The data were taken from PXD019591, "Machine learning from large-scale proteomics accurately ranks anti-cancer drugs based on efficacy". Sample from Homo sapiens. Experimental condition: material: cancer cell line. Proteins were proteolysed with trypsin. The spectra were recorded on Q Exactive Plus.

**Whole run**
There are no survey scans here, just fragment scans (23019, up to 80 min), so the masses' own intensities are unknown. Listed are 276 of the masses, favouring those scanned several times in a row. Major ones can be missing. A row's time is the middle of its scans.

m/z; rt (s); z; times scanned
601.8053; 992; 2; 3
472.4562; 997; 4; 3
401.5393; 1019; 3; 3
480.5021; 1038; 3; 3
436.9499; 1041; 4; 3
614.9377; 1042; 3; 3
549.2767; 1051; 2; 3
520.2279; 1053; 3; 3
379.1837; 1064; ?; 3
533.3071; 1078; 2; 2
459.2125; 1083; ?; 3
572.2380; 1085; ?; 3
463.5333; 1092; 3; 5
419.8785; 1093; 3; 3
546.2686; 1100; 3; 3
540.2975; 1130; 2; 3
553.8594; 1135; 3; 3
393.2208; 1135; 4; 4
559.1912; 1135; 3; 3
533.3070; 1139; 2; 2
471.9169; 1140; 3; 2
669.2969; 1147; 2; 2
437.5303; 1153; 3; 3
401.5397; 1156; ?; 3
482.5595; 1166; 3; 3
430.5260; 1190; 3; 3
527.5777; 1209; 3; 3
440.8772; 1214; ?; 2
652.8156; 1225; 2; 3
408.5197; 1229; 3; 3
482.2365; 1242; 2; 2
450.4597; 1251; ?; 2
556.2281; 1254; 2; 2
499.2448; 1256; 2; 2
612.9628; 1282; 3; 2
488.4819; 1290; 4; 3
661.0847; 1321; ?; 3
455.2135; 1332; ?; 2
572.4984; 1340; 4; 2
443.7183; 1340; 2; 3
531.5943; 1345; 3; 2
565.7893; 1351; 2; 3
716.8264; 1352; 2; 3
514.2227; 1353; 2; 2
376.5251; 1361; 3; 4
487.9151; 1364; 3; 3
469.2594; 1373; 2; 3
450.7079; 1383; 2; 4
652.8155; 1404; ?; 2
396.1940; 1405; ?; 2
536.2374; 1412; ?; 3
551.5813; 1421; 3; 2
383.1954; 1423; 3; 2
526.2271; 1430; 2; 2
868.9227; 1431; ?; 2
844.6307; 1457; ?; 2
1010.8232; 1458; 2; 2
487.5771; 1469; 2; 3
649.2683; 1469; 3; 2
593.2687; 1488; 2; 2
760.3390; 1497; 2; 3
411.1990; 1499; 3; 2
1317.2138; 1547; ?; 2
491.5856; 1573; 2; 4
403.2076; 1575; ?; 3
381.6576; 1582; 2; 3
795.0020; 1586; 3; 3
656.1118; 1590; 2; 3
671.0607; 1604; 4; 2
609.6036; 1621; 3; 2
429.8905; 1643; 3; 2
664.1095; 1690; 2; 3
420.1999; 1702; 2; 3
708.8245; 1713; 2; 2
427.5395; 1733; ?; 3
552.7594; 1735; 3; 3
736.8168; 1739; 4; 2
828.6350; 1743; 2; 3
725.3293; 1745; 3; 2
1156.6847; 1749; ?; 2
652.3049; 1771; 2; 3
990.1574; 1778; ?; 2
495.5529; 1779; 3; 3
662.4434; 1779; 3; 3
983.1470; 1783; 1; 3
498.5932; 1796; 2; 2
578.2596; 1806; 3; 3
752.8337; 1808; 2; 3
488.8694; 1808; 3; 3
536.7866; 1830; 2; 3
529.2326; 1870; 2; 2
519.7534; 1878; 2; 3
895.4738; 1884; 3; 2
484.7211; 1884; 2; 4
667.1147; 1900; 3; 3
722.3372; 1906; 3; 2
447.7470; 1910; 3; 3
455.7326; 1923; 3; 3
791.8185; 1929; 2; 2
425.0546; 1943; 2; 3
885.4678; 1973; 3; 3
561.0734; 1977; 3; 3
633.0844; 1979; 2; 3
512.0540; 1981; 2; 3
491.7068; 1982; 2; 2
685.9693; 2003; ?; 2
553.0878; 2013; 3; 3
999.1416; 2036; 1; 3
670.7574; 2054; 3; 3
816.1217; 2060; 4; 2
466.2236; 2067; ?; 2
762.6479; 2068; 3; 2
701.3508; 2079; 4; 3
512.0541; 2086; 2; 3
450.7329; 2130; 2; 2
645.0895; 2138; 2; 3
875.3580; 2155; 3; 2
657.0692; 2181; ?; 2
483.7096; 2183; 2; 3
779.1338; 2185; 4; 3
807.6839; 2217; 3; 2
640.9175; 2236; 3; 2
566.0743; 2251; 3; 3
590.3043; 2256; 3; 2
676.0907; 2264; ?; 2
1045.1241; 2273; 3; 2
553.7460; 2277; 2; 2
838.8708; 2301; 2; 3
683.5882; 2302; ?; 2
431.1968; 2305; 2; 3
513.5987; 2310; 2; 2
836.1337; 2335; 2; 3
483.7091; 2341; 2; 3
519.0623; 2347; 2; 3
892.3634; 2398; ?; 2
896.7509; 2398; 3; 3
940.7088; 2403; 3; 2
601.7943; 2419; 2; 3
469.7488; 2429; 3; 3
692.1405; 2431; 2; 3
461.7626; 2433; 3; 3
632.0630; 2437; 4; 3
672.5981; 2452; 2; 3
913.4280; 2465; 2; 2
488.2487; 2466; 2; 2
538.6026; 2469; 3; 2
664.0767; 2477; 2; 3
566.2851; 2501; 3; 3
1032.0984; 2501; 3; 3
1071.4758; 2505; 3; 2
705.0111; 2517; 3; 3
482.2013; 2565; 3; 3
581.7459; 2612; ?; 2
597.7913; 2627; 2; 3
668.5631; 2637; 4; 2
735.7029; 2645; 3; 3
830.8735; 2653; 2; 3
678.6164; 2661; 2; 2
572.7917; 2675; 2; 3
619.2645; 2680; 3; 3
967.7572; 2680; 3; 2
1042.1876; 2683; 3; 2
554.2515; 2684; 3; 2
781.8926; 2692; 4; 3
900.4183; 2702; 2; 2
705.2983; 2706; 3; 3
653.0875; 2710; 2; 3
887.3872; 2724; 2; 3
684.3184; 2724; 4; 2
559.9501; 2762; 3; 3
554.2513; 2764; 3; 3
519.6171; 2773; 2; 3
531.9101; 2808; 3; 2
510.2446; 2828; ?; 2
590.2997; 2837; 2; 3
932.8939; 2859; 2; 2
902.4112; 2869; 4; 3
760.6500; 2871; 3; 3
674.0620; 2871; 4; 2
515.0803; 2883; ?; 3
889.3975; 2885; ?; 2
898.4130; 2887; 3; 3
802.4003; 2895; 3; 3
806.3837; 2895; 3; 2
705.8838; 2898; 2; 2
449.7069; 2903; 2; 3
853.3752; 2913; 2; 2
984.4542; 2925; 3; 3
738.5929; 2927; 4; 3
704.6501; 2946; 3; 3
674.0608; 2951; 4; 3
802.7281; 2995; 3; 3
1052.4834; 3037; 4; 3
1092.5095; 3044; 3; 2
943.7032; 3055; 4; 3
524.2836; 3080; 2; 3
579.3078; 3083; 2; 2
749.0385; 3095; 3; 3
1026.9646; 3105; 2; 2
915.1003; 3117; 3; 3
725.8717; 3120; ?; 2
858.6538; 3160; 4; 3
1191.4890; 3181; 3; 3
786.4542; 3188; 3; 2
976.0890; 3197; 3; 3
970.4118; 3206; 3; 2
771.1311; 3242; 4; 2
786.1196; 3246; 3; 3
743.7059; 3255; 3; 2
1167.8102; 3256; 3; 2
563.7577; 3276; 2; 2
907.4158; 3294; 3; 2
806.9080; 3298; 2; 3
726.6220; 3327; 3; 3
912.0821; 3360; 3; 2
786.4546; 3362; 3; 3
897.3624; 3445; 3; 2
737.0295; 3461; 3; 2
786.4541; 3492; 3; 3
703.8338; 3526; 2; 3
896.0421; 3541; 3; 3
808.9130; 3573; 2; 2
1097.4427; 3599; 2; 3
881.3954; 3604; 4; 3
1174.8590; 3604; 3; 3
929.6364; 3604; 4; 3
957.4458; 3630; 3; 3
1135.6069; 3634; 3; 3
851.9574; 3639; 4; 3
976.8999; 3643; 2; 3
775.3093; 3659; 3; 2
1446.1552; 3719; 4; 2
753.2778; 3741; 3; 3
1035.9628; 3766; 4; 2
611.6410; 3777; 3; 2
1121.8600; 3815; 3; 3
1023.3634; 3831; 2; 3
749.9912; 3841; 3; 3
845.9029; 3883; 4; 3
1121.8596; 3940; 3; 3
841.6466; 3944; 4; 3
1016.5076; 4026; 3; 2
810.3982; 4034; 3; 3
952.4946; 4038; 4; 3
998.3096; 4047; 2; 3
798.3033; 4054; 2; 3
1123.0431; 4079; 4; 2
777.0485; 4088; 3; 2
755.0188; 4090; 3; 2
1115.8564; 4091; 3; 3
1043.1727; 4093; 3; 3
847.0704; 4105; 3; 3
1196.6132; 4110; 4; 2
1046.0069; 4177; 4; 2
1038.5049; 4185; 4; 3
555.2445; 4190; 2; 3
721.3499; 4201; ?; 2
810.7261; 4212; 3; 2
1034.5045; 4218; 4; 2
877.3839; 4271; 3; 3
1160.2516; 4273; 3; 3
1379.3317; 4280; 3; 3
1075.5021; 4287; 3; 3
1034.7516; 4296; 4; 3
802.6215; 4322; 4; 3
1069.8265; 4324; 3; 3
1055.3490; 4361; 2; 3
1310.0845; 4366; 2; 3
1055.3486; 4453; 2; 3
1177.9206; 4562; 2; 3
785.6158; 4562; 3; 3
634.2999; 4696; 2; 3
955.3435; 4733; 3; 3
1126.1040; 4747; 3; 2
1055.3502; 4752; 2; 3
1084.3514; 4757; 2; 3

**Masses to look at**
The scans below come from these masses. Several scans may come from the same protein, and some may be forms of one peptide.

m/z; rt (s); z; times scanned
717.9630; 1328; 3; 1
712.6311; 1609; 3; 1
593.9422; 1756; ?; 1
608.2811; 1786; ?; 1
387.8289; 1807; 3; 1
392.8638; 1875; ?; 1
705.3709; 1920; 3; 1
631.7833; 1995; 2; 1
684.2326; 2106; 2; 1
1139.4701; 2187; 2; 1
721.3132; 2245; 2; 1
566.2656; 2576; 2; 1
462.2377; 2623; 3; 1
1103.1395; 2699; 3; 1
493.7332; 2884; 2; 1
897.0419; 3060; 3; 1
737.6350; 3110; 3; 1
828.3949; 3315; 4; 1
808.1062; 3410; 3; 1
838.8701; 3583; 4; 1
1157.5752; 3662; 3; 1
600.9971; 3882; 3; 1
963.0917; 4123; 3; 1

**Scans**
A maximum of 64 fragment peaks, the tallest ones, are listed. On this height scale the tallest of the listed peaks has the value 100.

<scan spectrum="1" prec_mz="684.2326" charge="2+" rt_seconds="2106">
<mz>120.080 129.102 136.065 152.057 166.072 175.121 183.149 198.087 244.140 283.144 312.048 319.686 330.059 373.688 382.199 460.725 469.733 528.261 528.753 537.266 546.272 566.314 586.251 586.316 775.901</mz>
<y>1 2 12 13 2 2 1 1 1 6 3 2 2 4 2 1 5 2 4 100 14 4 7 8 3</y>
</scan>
Peak identities: no ion series assigned
Assignment: unassigned

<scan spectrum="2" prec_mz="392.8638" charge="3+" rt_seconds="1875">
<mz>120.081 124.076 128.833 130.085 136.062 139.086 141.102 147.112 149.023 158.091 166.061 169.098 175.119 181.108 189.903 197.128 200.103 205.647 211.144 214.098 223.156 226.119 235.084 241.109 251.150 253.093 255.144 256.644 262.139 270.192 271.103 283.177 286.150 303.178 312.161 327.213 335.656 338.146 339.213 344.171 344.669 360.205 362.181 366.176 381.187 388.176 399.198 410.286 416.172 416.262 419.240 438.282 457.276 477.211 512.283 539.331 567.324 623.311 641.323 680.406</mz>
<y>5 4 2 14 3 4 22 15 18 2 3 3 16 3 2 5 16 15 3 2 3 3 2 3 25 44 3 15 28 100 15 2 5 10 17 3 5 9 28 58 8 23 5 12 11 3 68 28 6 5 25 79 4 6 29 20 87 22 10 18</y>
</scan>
Peak identities: 270.192 (b2), 567.324 (b5-H3PO4), 438.282 (b4-H3PO4), 399.198 (y3), 253.093 (internal HD), 512.283 (y4), 339.213 (b3-H3PO4), 262.139 (y2), 251.150 (internal IH), 360.205 (prec-H3PO4^3), 623.311 (y5-H2O), 680.406 (b6-H3PO4), 312.161 (y5-H2O^2), 200.103 (y3^2), 147.112 (y1), 256.644 (y4^2), 130.085 (y1-NH3), 366.176 (internal IHD), 381.187 (y3-H2O), 641.323 (y5), 223.156 (internal IH-CO)
Assignment: RLS[Phospho]VEIHDK
Probability: 99%

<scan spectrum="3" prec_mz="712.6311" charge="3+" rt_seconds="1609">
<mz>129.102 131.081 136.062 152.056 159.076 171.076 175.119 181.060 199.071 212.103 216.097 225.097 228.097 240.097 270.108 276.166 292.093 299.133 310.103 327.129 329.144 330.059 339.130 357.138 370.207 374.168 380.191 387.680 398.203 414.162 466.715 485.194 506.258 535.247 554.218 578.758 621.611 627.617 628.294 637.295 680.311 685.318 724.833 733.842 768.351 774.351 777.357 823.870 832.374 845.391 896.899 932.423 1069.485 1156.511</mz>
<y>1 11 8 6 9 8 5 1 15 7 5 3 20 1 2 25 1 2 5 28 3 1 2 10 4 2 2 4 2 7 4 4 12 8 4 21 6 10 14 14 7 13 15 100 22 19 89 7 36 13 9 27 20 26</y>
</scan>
Peak identities: 733.842 (y13^2), 832.374 (y15-H3PO4^2), 932.423 (y8), 1156.511 (y10), 276.166 (y2), 768.351 (y14-H3PO4^2), 578.758 (y10^2), 1069.485 (y9), 228.097 (b3-H2O), 774.351 (y6), 724.833 (y13-H2O^2), 637.295 (y5), 628.294 (y11^2), 845.391 (y7), 685.318 (y12^2), 506.258 (y4), 131.081 (a2), 357.138 (b4-H2O), 159.076 (b2), 896.899 (y16-H3PO4^2), 535.247 (y9^2), 212.103 (internal PN), 175.119 (y1), 466.715 (y8^2), 387.680 (y6^2), 485.194 (b5-H2O), 225.097 (internal SH), 398.203 (internal PNVS)
Assignment: SASEQS[Phospho]PNVSHSAHMTETR
Probability: 80%
Next best: SAS[Phospho]EQSPNVSHSAHMTETR (confidence 20%)

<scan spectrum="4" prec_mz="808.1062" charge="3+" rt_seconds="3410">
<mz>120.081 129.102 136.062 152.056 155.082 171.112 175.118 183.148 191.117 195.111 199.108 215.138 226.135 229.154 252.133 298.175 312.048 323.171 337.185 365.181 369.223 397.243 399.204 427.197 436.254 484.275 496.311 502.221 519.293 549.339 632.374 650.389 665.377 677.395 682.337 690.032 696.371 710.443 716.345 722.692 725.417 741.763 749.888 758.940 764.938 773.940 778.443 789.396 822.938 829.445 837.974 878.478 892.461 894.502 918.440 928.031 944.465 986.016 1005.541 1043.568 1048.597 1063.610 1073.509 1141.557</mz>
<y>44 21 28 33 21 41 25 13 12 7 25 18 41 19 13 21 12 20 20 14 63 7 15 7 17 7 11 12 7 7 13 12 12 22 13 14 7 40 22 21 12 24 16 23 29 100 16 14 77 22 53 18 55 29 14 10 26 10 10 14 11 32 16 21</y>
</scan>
Peak identities: 773.940 (y15-H3PO4^2), 822.938 (y15^2), 369.223 (y3), 837.974 (y17-H3PO4^2), 171.112 (a2), 1063.610 (y22-H3PO4^2), 894.502 (y18-H3PO4^2), 175.118 (y1), 199.108 (b2), 1141.557 (y10), 323.171 (internal PPGA), 436.254 (internal PPGAL), 778.443 (b9), 1043.568 (y10-H3PO4), 252.133 (internal PPG), 632.374 (b7-H2O), 725.417 (y14-H3PO4^2), 650.389 (b7), 549.339 (internal PPGALL), 519.293 (b6-H2O)
Assignment: TPPGALLGAPPPLVPAPRPSS[Phospho]PPR
Probability: 70%
Next best: TPPGALLGAPPPLVPAPRPS[Phospho]SPPR (confidence 15%)

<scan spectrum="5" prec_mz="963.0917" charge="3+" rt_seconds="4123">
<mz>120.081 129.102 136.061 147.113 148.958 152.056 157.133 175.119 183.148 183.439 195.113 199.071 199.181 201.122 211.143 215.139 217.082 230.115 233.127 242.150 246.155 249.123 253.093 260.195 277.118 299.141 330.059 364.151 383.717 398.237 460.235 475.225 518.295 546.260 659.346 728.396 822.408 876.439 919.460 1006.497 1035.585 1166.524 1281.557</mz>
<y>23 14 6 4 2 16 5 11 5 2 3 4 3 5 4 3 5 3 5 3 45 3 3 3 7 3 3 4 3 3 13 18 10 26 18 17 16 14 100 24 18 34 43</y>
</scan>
Peak identities: 919.460 (y9), 246.155 (y2), 1281.557 (y12), 1166.524 (y11), 546.260 (y6), 1006.497 (y10), 120.081 (imm F), 475.225 (y5), 659.346 (y7), 822.408 (y8), 460.235 (y9^2), 175.119 (y1), 277.118 (internal EF), 217.082 (internal SE), 364.151 (internal SEF), 199.071 (internal SE-H2O), 398.237 (b4-H2O), 242.150 (internal LAG), 249.123 (internal EF-CO)
Assignment: TKSVSSMSEFES[Phospho]LLDC[Carbamidomethyl]SPYLAGGDAR
Probability: 20%
Next best: T[Phospho]KSVSSMSEFESLLDC[Carbamidomethyl]SPYLAGGDAR (confidence 15%); TKSVSSMS[Phospho]EFESLLDC[Carbamidomethyl]SPYLAGGDAR (confidence 15%); TKSVS[Phospho]SMSEFESLLDC[Carbamidomethyl]SPYLAGGDAR (confidence 10%); something else (confidence 40%)

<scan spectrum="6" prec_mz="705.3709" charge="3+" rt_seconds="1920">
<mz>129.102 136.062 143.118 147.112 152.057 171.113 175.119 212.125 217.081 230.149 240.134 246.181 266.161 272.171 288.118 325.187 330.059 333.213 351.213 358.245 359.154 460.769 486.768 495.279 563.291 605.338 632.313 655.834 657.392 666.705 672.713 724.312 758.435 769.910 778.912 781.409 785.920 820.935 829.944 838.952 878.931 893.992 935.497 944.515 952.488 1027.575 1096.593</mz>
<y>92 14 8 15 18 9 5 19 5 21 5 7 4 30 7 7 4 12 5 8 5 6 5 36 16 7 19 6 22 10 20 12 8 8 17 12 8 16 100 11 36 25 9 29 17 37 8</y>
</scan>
Peak identities: 829.944 (y16-H3PO4^2), 129.102 (y1-H2O), 1027.575 (y10), 495.279 (b9-H3PO4^2), 878.931 (y16^2), 944.515 (y18-H3PO4^2), 893.992 (y17-H3PO4^2), 657.392 (y6), 230.149 (b2), 672.713 (prec-H3PO4^3), 563.291 (internal PPRPD), 147.112 (y1), 333.213 (y3), 171.113 (b3-NH3^2), 358.245 (b3), 758.435 (y7), 1096.593 (y11-H3PO4), 785.920 (b15-H3PO4^2), 246.181 (y2), 325.187 (internal PNI), 460.769 (b8^2), 351.213 (internal PPR)
Assignment: KTKPPRPDS[Phospho]PATTPNISVK
Probability: 99%

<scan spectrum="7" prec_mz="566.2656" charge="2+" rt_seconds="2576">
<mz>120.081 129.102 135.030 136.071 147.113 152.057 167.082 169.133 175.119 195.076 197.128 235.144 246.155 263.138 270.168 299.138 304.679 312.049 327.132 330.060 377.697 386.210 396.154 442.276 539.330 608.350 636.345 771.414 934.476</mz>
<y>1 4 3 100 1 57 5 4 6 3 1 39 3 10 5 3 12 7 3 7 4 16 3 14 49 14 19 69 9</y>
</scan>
Peak identities: 771.414 (y7-H3PO4), 539.330 (y5), 235.144 (a2), 386.210 (y7-H3PO4^2), 442.276 (y4), 608.350 (y6-H3PO4), 304.679 (y6-H3PO4^2), 263.138 (b2), 934.476 (y8-H3PO4), 175.119 (y1), 270.168 (y5^2), 169.133 (internal PV-CO), 299.138 (internal YY-CO), 246.155 (y2), 327.132 (internal YY), 197.128 (internal PV)
Assignment: VYYS[Phospho]PPVAR
Probability: 99%

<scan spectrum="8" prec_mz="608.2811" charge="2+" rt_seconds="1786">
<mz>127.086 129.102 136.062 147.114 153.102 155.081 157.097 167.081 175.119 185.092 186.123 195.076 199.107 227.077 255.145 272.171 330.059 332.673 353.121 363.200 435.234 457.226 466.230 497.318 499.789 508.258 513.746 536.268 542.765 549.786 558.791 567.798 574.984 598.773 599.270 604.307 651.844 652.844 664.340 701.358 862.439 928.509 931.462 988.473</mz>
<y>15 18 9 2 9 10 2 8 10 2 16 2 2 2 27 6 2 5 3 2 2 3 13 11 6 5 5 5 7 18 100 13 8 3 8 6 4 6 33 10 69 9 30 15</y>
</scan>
Peak identities: 255.145 (b3-H3PO4), 186.123 (b2), 175.119 (y1), 599.270 (prec-H2O^2), 272.171 (y2), 353.121 (b3)
Assignment: KGS[Phospho]LLPTS[Phospho]PR
Probability: 35%
Next best: KGS[Phospho]PTPGFSTR picked at isotope +1 (confidence 15%); KGS[Phospho]LLPT[Phospho]SPR (confidence 10%); KGSLLPT[Phospho]S[Phospho]PR (confidence 10%); something else (confidence 30%)

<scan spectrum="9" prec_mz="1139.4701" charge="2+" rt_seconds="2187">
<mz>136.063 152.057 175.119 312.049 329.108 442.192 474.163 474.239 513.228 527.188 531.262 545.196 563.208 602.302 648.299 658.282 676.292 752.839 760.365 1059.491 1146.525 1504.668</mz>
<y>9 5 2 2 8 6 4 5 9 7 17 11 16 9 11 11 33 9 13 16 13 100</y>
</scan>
Peak identities: 1504.668 (y19), 676.292 (b7-H3PO4), 531.262 (y7), 1059.491 (y14), 563.208 (b6-H3PO4), 760.365 (y10), 1146.525 (y15), 752.839 (y19^2), 602.302 (y8), 474.239 (y6), 175.119 (y1)
Assignment: AYSGS[Phospho]DLPSSSSGGANGTAGGGGGAR
Probability: 45%
Next best: AYS[Phospho]GSDLPSSSSGGANGTAGGGGGAR (confidence 40%)

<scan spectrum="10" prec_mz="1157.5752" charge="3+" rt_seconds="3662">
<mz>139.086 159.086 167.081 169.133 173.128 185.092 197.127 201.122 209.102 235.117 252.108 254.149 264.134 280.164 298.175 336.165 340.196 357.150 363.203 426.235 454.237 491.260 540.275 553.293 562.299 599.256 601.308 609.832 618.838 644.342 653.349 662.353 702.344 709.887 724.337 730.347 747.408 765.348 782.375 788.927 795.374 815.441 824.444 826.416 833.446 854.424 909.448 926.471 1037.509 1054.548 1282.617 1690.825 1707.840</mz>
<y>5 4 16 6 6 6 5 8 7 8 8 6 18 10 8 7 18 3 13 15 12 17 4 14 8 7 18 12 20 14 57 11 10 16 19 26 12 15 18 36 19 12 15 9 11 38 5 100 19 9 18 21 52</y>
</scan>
Peak identities: 926.471 (y8), 1707.840 (y15), 854.424 (y15^2), 730.347 (y6), 1690.825 (y15-NH3), 618.838 (b12-H3PO4^2), 724.337 (internal PVEFNH), 1037.509 (y9-NH3), 340.196 (y3), 1282.617 (y11), 264.134 (b3-H3PO4), 601.308 (y5), 491.260 (b5-H3PO4), 167.081 (b2-H3PO4), 426.235 (internal PSLQ), 363.203 (b4-H3PO4), 454.237 (y4), 747.408 (b15-H3PO4^2), 662.353 (b13-H3PO4^2), 833.446 (b17-H3PO4^2), 280.164 (internal TPV-H2O), 702.344 (b13-H2O^2), 826.416 (b8-H3PO4), 562.299 (b11-H3PO4^2), 298.175 (internal TPV), 235.117 (internal PH), 201.122 (internal VT), 252.108 (internal NH), 209.102 (internal HA), 336.165 (internal PHT), 185.092 (internal PS), 173.128 (internal VT-CO), 169.133 (internal PV-CO), 197.127 (internal PV), 909.448 (y8-NH3), 540.275 (internal PSLQN), 357.150 (internal QNN)
Assignment: S[Phospho]PPVQPHTPVTISLGTAPSLQNNQPVEFNHAI
Probability: 90%
Next best: SPPVQPHT[Phospho]PVTISLGTAPSLQNNQPVEFNHAI (confidence 10%)

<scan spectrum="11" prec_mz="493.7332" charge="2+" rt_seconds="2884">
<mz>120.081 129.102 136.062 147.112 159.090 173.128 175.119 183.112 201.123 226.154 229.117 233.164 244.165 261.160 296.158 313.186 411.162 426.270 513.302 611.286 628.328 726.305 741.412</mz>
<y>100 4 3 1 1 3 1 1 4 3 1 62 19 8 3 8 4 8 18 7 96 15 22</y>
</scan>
Peak identities: 120.081 (imm F), 628.328 (y6-H3PO4), 233.164 (a2), 741.412 (y7-H3PO4), 244.165 (y2), 513.302 (y5-H3PO4), 726.305 (y6), 426.270 (y4-H3PO4), 313.186 (y3-H3PO4), 261.160 (b2), 129.102 (y1-H2O), 201.123 (internal SI), 411.162 (y3), 173.128 (internal SI-CO), 226.154 (y2-H2O), 147.112 (y1), 229.117 (internal LD), 183.112 (internal SI-H2O)
Assignment: FLDSIS[Phospho]PK
Probability: 99%

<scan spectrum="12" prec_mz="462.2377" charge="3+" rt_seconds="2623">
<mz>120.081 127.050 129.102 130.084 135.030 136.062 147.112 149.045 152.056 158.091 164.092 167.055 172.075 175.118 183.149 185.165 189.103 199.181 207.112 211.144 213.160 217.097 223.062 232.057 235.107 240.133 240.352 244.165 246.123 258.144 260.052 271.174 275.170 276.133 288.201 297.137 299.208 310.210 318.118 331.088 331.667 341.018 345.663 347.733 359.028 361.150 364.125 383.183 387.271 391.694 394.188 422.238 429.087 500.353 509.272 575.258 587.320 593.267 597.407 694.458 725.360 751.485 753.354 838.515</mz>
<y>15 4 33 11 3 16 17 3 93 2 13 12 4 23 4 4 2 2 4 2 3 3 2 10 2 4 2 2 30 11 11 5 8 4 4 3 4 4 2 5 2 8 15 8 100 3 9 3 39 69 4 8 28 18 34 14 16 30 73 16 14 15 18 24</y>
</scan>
Peak identities: 597.407 (y5), 387.271 (y3), 593.267 (b6-H3PO4), 838.515 (y8), 175.118 (y1), 500.353 (y4), 587.320 (y11-H3PO4^2), 694.458 (y6), 751.485 (y7), 345.663 (b7-H3PO4^2), 347.733 (y6^2), 271.174 (y2-NH3), 299.208 (y5^2), 394.188 (b8-H3PO4^2), 288.201 (y2), 310.210 (internal PIV), 297.137 (b6-H3PO4^2), 158.091 (y1-NH3)
Assignment: LS[Phospho]EHSGPPIVIR
Probability: 95%

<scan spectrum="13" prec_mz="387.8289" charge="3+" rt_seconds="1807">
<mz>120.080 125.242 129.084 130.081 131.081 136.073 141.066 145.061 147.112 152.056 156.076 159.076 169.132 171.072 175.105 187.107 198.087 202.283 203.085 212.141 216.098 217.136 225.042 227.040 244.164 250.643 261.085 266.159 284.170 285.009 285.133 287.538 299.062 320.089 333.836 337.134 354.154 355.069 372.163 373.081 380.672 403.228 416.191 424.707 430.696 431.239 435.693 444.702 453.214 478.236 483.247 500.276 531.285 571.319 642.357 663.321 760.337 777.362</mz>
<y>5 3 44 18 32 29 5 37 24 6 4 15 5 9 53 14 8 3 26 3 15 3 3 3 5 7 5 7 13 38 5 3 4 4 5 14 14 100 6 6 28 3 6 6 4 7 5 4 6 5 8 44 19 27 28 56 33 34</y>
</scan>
Peak identities: 663.321 (y5-H3PO4), 777.362 (y6-H3PO4), 131.081 (a2), 136.073 (imm Y), 147.112 (y1), 159.076 (b2), 216.098 (b3), 284.170 (y2), 198.087 (b3-H2O), 431.239 (y3), 266.159 (y2-H2O), 453.214 (y8-H3PO4^2), 424.707 (y7-H3PO4^2), 141.066 (b2-H2O), 120.080 (imm F)
Assignment: ASGANYS[Phospho]FHK
Probability: 98%

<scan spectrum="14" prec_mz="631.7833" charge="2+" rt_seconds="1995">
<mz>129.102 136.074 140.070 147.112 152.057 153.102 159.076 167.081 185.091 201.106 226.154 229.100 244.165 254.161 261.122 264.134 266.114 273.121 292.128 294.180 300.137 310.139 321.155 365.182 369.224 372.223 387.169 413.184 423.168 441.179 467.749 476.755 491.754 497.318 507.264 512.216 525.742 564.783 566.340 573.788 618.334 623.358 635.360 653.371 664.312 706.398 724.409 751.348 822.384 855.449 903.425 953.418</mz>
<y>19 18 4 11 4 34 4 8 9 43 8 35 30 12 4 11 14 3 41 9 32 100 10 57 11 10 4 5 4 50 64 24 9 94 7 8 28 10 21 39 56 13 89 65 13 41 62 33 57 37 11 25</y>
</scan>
Peak identities: 310.139 (b3), 497.318 (y4), 653.371 (y6-H3PO4), 724.409 (y7-H3PO4), 822.384 (y7), 441.179 (b4), 201.106 (internal PM-CO), 292.128 (b3-H2O), 855.449 (y8-H3PO4), 229.100 (internal PM), 751.348 (y6), 300.137 (internal PMA), 244.165 (y2), 525.742 (y9^2), 953.418 (y8), 476.755 (y9-H3PO4^2), 566.340 (y5-H3PO4), 129.102 (y1-H2O), 664.312 (y5), 254.161 (internal PR), 147.112 (y1), 185.091 (a2), 512.216 (b5), 226.154 (y2-H2O), 413.184 (a4), 159.076 (internal AS), 423.168 (b4-H2O), 387.169 (internal PMAS)
Assignment: [Gln->pyro-Glu]-QTPMASS[Phospho]PRPK
Probability: 99%

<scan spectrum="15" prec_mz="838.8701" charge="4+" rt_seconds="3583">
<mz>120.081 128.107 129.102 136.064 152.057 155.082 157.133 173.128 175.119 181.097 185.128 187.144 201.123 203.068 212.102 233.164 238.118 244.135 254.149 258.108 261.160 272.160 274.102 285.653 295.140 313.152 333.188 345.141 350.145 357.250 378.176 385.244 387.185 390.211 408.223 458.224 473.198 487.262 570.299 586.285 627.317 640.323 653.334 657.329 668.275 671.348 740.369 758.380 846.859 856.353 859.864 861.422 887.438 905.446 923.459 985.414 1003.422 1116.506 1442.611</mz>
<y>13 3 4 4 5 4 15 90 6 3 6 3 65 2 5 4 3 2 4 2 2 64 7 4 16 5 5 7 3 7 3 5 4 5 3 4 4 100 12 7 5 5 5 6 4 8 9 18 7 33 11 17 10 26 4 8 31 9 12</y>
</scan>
Peak identities: 487.262 (y5), 173.128 (a2), 201.123 (b2), 272.160 (b3), 856.353 (y8), 1003.422 (y9), 905.446 (y9-H3PO4), 758.380 (y8-H3PO4), 157.133 (internal AI-CO), 120.081 (imm F), 570.299 (y6-H3PO4), 1116.506 (y10), 671.348 (y7-H3PO4), 985.414 (y9-H2O), 345.141 (internal SDAA), 357.250 (a4), 846.859 (y16-H2O^2), 274.102 (internal SDA), 185.128 (internal AI), 175.119 (y1), 313.152 (internal PGGT), 212.102 (internal PGG), 385.244 (b4), 333.188 (y3), 390.211 (y4), 640.323 (b7-H2O), 254.149 (b3-H2O), 285.653 (y6-H3PO4^2), 155.082 (internal PG), 233.164 (internal LF-CO), 668.275 (y6), 387.185 (internal AISD), 350.145 (internal PHD), 261.160 (internal LF), 258.108 (internal DAA), 244.135 (y5^2), 203.068 (internal SD)
Assignment: TVAISDAAQLPHDYC[Carbamidomethyl]TT[Phospho]PGGTLFSTT[Phospho]PGGTR
Probability: 50%
Next best: TVAIS[Phospho]DAAQLPHDYC[Carbamidomethyl]TTPGGTLFSTT[Phospho]PGGTR (confidence 20%); TVAISDAAQLPHDYC[Carbamidomethyl]T[Phospho]TPGGTLFSTT[Phospho]PGGTR (confidence 15%); TVAISDAAQLPHDY[Phospho]C[Carbamidomethyl]TTPGGTLFSTT[Phospho]PGGTR (confidence 5%)

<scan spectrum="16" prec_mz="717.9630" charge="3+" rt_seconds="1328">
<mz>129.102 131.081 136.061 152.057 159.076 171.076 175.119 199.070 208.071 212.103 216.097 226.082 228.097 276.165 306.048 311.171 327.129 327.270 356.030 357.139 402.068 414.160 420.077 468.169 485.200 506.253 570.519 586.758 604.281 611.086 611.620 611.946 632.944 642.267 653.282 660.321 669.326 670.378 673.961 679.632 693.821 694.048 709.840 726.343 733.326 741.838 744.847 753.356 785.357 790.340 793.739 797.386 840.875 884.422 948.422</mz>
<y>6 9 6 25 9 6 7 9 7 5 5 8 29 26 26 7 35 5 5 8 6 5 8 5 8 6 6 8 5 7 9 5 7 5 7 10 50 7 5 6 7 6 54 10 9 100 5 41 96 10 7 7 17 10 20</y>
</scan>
Peak identities: 741.838 (y13^2), 785.357 (y14^2), 709.840 (y13-CH4SO^2), 753.356 (y14-CH4SO^2), 228.097 (b3-H3PO4), 276.165 (y2), 948.422 (y8), 840.875 (y15-NH3^2), 884.422 (y8-CH4SO), 790.340 (y6), 159.076 (b2), 733.326 (y13-NH3^2), 131.081 (a2), 485.200 (b5-H3PO4), 357.139 (b4-H3PO4), 586.758 (y10^2), 653.282 (y5), 175.119 (y1), 797.386 (y7-CH4SO), 311.171 (internal PNV), 506.253 (y4), 212.103 (internal PN), 216.097 (internal QS)
Assignment: SAS[Phospho]EQSPNVSHSAHM[Oxidation]TETR
Probability: 85%
Next best: S[Phospho]ASEQSPNVSHSAHM[Oxidation]TETR (confidence 10%)

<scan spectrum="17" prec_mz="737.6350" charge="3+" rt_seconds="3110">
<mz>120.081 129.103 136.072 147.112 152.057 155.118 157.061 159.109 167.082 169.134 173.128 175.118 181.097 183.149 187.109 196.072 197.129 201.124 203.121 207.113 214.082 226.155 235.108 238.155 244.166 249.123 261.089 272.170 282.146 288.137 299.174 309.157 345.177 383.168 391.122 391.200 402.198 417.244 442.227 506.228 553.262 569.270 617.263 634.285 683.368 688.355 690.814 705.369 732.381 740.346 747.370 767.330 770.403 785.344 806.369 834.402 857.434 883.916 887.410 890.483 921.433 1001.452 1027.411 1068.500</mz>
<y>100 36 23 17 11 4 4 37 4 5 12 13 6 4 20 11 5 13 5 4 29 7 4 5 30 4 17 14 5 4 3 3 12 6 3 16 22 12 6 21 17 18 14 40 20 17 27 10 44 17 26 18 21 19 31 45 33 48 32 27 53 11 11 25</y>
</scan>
Peak identities: 120.081 (imm F), 921.433 (y8), 834.402 (y7), 634.285 (y5), 129.103 (y1-H2O), 857.434 (y8-CH4SO), 244.166 (y2), 747.370 (y6), 1068.500 (y9), 770.403 (y7-CH4SO), 506.228 (y4), 187.109 (b2), 683.368 (y6-CH4SO), 785.344 (b8-H3PO4), 569.270 (b6-H2O), 147.112 (y1), 391.200 (y3), 617.263 (y5-NH3), 345.177 (b4), 226.155 (y2-H2O), 442.227 (y4-CH4SO)
Assignment: SVASNQS[Phospho]EMEFSSLQDM[Oxidation]PK
Probability: 70%
Next best: SVAS[Phospho]NQSEMEFSSLQDM[Oxidation]PK (confidence 25%)

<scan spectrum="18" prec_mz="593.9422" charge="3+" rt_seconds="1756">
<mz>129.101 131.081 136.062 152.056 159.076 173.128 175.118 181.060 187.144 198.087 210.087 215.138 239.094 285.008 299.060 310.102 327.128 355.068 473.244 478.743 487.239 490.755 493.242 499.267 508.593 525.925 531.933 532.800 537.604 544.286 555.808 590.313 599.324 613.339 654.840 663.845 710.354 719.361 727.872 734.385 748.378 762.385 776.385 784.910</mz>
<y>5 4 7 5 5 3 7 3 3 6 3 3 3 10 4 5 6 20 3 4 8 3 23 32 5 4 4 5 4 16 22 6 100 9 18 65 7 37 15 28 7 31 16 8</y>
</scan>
Peak identities: 599.324 (y10^2), 663.845 (y11^2), 719.361 (y12-NH3^2), 499.267 (y8^2), 762.385 (y13-H3PO4^2), 555.808 (y9^2), 654.840 (y11-H2O^2), 727.872 (y12^2), 613.339 (y5), 175.118 (y1), 590.313 (y10-H2O^2), 159.076 (b2), 131.081 (a2), 490.755 (y8-NH3^2)
Assignment: ASS[Phospho]QESINNRPNNLR
Probability: 98%

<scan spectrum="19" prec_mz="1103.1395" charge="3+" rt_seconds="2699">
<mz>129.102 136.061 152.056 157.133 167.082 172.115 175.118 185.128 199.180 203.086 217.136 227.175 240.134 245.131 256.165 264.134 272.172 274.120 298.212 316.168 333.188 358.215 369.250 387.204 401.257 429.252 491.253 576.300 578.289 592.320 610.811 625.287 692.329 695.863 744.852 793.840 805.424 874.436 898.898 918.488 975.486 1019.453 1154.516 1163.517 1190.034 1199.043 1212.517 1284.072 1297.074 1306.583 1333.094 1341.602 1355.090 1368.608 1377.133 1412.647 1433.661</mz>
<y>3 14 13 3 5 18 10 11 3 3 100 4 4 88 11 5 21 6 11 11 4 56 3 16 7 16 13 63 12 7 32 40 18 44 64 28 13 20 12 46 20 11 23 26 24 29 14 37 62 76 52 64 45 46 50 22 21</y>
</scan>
Peak identities: 217.136 (a2), 245.131 (b2), 358.215 (b3), 1154.516 (y11-H2O), 874.436 (y9-H3PO4), 975.486 (y10-H3PO4), 692.329 (y7), 429.252 (b4), 1212.517 (y23-H3PO4^2), 491.253 (y5), 578.289 (y6), 898.898 (b18^2), 1019.453 (b21-H3PO4^2), 256.165 (internal LAA), 298.212 (internal LLA), 175.118 (y1), 401.257 (a4), 333.188 (y3), 369.250 (internal LLAA)
Assignment: MLLAAGSAASGNNHRDDDTAS[Phospho]VTS[Phospho]LNSSATGR
Probability: 65%
Next best: MLLAAGSAASGNNHRDDDT[Phospho]ASVTS[Phospho]LNSSATGR (confidence 15%); something else (confidence 20%)

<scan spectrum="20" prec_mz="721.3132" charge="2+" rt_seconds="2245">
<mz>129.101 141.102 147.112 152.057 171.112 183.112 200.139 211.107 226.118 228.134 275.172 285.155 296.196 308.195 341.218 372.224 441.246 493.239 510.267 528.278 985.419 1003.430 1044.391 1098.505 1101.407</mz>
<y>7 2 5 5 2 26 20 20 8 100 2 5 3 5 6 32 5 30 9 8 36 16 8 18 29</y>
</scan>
Peak identities: 228.134 (b2), 372.224 (y3), 1101.407 (y10), 200.139 (a2), 211.107 (b2-NH3), 1003.430 (y10-H3PO4), 226.118 (internal PQ), 1044.391 (y9), 528.278 (y5-H3PO4), 129.101 (y1-H2O), 341.218 (b3), 147.112 (y1), 285.155 (internal NLG), 441.246 (y4-H3PO4), 171.112 (internal LG), 275.172 (y2)
Assignment: LNLGTDSDSS[Phospho]PQK
Probability: 90%
Next best: LNLGTDSDS[Phospho]SPQK (confidence 5%)

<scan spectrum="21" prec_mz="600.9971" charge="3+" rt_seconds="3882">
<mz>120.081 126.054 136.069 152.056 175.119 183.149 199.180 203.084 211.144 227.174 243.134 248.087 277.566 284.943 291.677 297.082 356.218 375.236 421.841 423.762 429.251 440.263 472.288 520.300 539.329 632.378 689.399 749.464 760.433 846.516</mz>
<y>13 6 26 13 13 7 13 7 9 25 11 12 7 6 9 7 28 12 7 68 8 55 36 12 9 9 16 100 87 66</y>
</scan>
Peak identities: 749.464 (y7), 760.433 (b9-H3PO4), 423.762 (y8^2), 846.516 (y8), 440.263 (y4), 472.288 (y9^2), 227.174 (internal LL), 689.399 (b8-H3PO4), 175.119 (y1), 199.180 (internal LL-CO), 375.236 (y7^2), 632.378 (b7-H3PO4), 539.329 (y5), 211.144 (internal PL), 183.149 (internal PL-CO)
Assignment: T[Phospho]PPGALLGAPPPLVPAPR
Probability: 90%

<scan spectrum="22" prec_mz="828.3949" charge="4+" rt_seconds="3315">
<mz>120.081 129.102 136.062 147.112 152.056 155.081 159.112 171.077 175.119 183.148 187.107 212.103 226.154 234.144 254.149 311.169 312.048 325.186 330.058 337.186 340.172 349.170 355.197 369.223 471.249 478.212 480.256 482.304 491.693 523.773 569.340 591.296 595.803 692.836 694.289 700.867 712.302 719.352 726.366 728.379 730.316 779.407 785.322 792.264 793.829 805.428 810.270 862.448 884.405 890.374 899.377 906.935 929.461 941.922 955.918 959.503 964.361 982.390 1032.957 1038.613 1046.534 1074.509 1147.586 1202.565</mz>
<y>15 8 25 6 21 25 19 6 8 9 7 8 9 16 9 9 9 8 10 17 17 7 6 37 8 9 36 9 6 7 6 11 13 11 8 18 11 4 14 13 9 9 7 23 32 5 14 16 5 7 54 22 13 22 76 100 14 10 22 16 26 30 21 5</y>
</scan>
Peak identities: 959.503 (y9), 955.918 (b16^2), 899.377 (b15^2), 480.256 (y9^2), 793.829 (b13^2), 1046.534 (y10), 155.081 (internal PG), 906.935 (b16-H3PO4^2), 1032.957 (b18^2), 1147.586 (y11), 700.867 (y14^2), 340.172 (b3-H3PO4), 862.448 (y8), 234.144 (y2), 964.361 (b8-H2O), 591.296 (y5), 254.149 (internal PGV), 478.212 (y4), 129.102 (y1-H2O), 325.186 (internal LPN), 471.249 (y9-H2O^2), 212.103 (internal PN), 349.170 (y3), 890.374 (b15-H2O^2), 785.322 (b13-NH3^2), 523.773 (y10^2), 147.112 (y1), 355.197 (internal PGVT), 491.693 (b8^2), 805.428 (y7), 884.405 (b8-H3PO4)
Assignment: RNS[Phospho]PM[Oxidation]AQTPPC[Carbamidomethyl]HLPNIPGVTSPGTLIEDSK
Probability: 95%
Next best: RNSPM[Oxidation]AQT[Phospho]PPC[Carbamidomethyl]HLPNIPGVTSPGTLIEDSK (confidence 5%)

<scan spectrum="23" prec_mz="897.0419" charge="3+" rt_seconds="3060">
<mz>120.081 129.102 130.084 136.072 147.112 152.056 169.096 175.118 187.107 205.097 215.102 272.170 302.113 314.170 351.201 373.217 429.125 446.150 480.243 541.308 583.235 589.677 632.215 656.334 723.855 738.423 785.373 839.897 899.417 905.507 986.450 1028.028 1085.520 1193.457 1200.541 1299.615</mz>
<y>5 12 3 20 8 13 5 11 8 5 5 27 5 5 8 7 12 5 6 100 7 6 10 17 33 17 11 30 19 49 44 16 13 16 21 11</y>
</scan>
Peak identities: 541.308 (y5), 986.450 (y9), 272.170 (y2), 1200.541 (y11), 899.417 (y8), 656.334 (y6), 1193.457 (b11-H3PO4), 1085.520 (y10), 175.118 (y1), 785.373 (y7), 1299.615 (y12), 187.107 (internal VS), 373.217 (y3), 589.677 (b10^2), 215.102 (internal VD), 314.170 (internal VVD), 169.096 (internal PA), 446.150 (internal SNED)
Assignment: YDS[Phospho]DGDKSDDLVVDVSNEDPATPR
Probability: 55%
Next best: YDSDGDKS[Phospho]DDLVVDVSNEDPATPR (confidence 40%)

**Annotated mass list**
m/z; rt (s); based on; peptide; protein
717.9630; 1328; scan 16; SAS[Phospho]EQSPNVSHSAHM[Oxidation]TETR (site uncertain); HIVEP3
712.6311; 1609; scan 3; SASEQS[Phospho]PNVSHSAHMTETR (site uncertain); HIVEP3
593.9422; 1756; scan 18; ASS[Phospho]QESINNRPNNLR; KCNK10
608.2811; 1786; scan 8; KGS[Phospho]LLPTS[Phospho]PR (only a guess); BRD8 (or a close relative), if the peptide is right
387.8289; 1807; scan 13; ASGANYS[Phospho]FHK; DBNL
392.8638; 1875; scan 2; RLS[Phospho]VEIHDK; KCNK10
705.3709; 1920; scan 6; KTKPPRPDS[Phospho]PATTPNISVK; ELF1
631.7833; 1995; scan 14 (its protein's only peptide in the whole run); [Gln->pyro-Glu]-QTPMASS[Phospho]PRPK; HP1BP3 (rests on one peptide)
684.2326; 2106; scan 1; unknown; -
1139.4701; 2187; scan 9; AYSGS[Phospho]DLPSSSSGGANGTAGGGGGAR (site uncertain); ZNRF2
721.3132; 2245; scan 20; LNLGTDSDSS[Phospho]PQK (site uncertain); PKN1
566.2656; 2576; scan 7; VYYS[Phospho]PPVAR; MTCL2
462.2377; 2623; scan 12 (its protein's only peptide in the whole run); LS[Phospho]EHSGPPIVIR; C15orf39 (rests on one peptide)
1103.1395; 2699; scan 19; MLLAAGSAASGNNHRDDDTAS[Phospho]VTS[Phospho]LNSSATGR (site uncertain); TAF1
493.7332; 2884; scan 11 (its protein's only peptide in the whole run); FLDSIS[Phospho]PK; ZNF800 (rests on one peptide)
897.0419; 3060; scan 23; YDS[Phospho]DGDKSDDLVVDVSNEDPATPR (site uncertain); TLE3
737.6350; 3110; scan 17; SVASNQS[Phospho]EMEFSSLQDM[Oxidation]PK (site uncertain); CCAR2
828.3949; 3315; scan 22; RNS[Phospho]PM[Oxidation]AQTPPC[Carbamidomethyl]HLPNIPGVTSPGTLIEDSK (site uncertain); EIF4EBP2
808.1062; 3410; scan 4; TPPGALLGAPPPLVPAPRPSS[Phospho]PPR (site uncertain); FBRS
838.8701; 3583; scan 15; TVAISDAAQLPHDYC[Carbamidomethyl]TT[Phospho]PGGTLFSTT[Phospho]PGGTR (site uncertain); EIF4EBP2
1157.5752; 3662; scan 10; S[Phospho]PPVQPHTPVTISLGTAPSLQNNQPVEFNHAI (site uncertain); SIN3A
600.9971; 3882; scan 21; T[Phospho]PPGALLGAPPPLVPAPR; FBRS
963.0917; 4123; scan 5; TKSVSSMSEFES[Phospho]LLDC[Carbamidomethyl]SPYLAGGDAR (only a guess); MTCL2, if the peptide is right

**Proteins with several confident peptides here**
- Scans 2 and 18: 2 peptides of Potassium channel subfamily K member 10 (KCNK10, P57789). These scans cover residues 357-365 and 410-424 of its 538 residues.
- Scans 4 and 21: 2 peptides of Probable fibrosin-1 (FBRS, Q9HAH7). These scans cover residues 428-451 of its 460 residues.
- Scans 15 and 22: 2 peptides of Eukaryotic translation initiation factor 4E-binding protein 2 (EIF4EBP2, Q13542). These scans cover residues 21-51 and 63-92 of its 120 residues.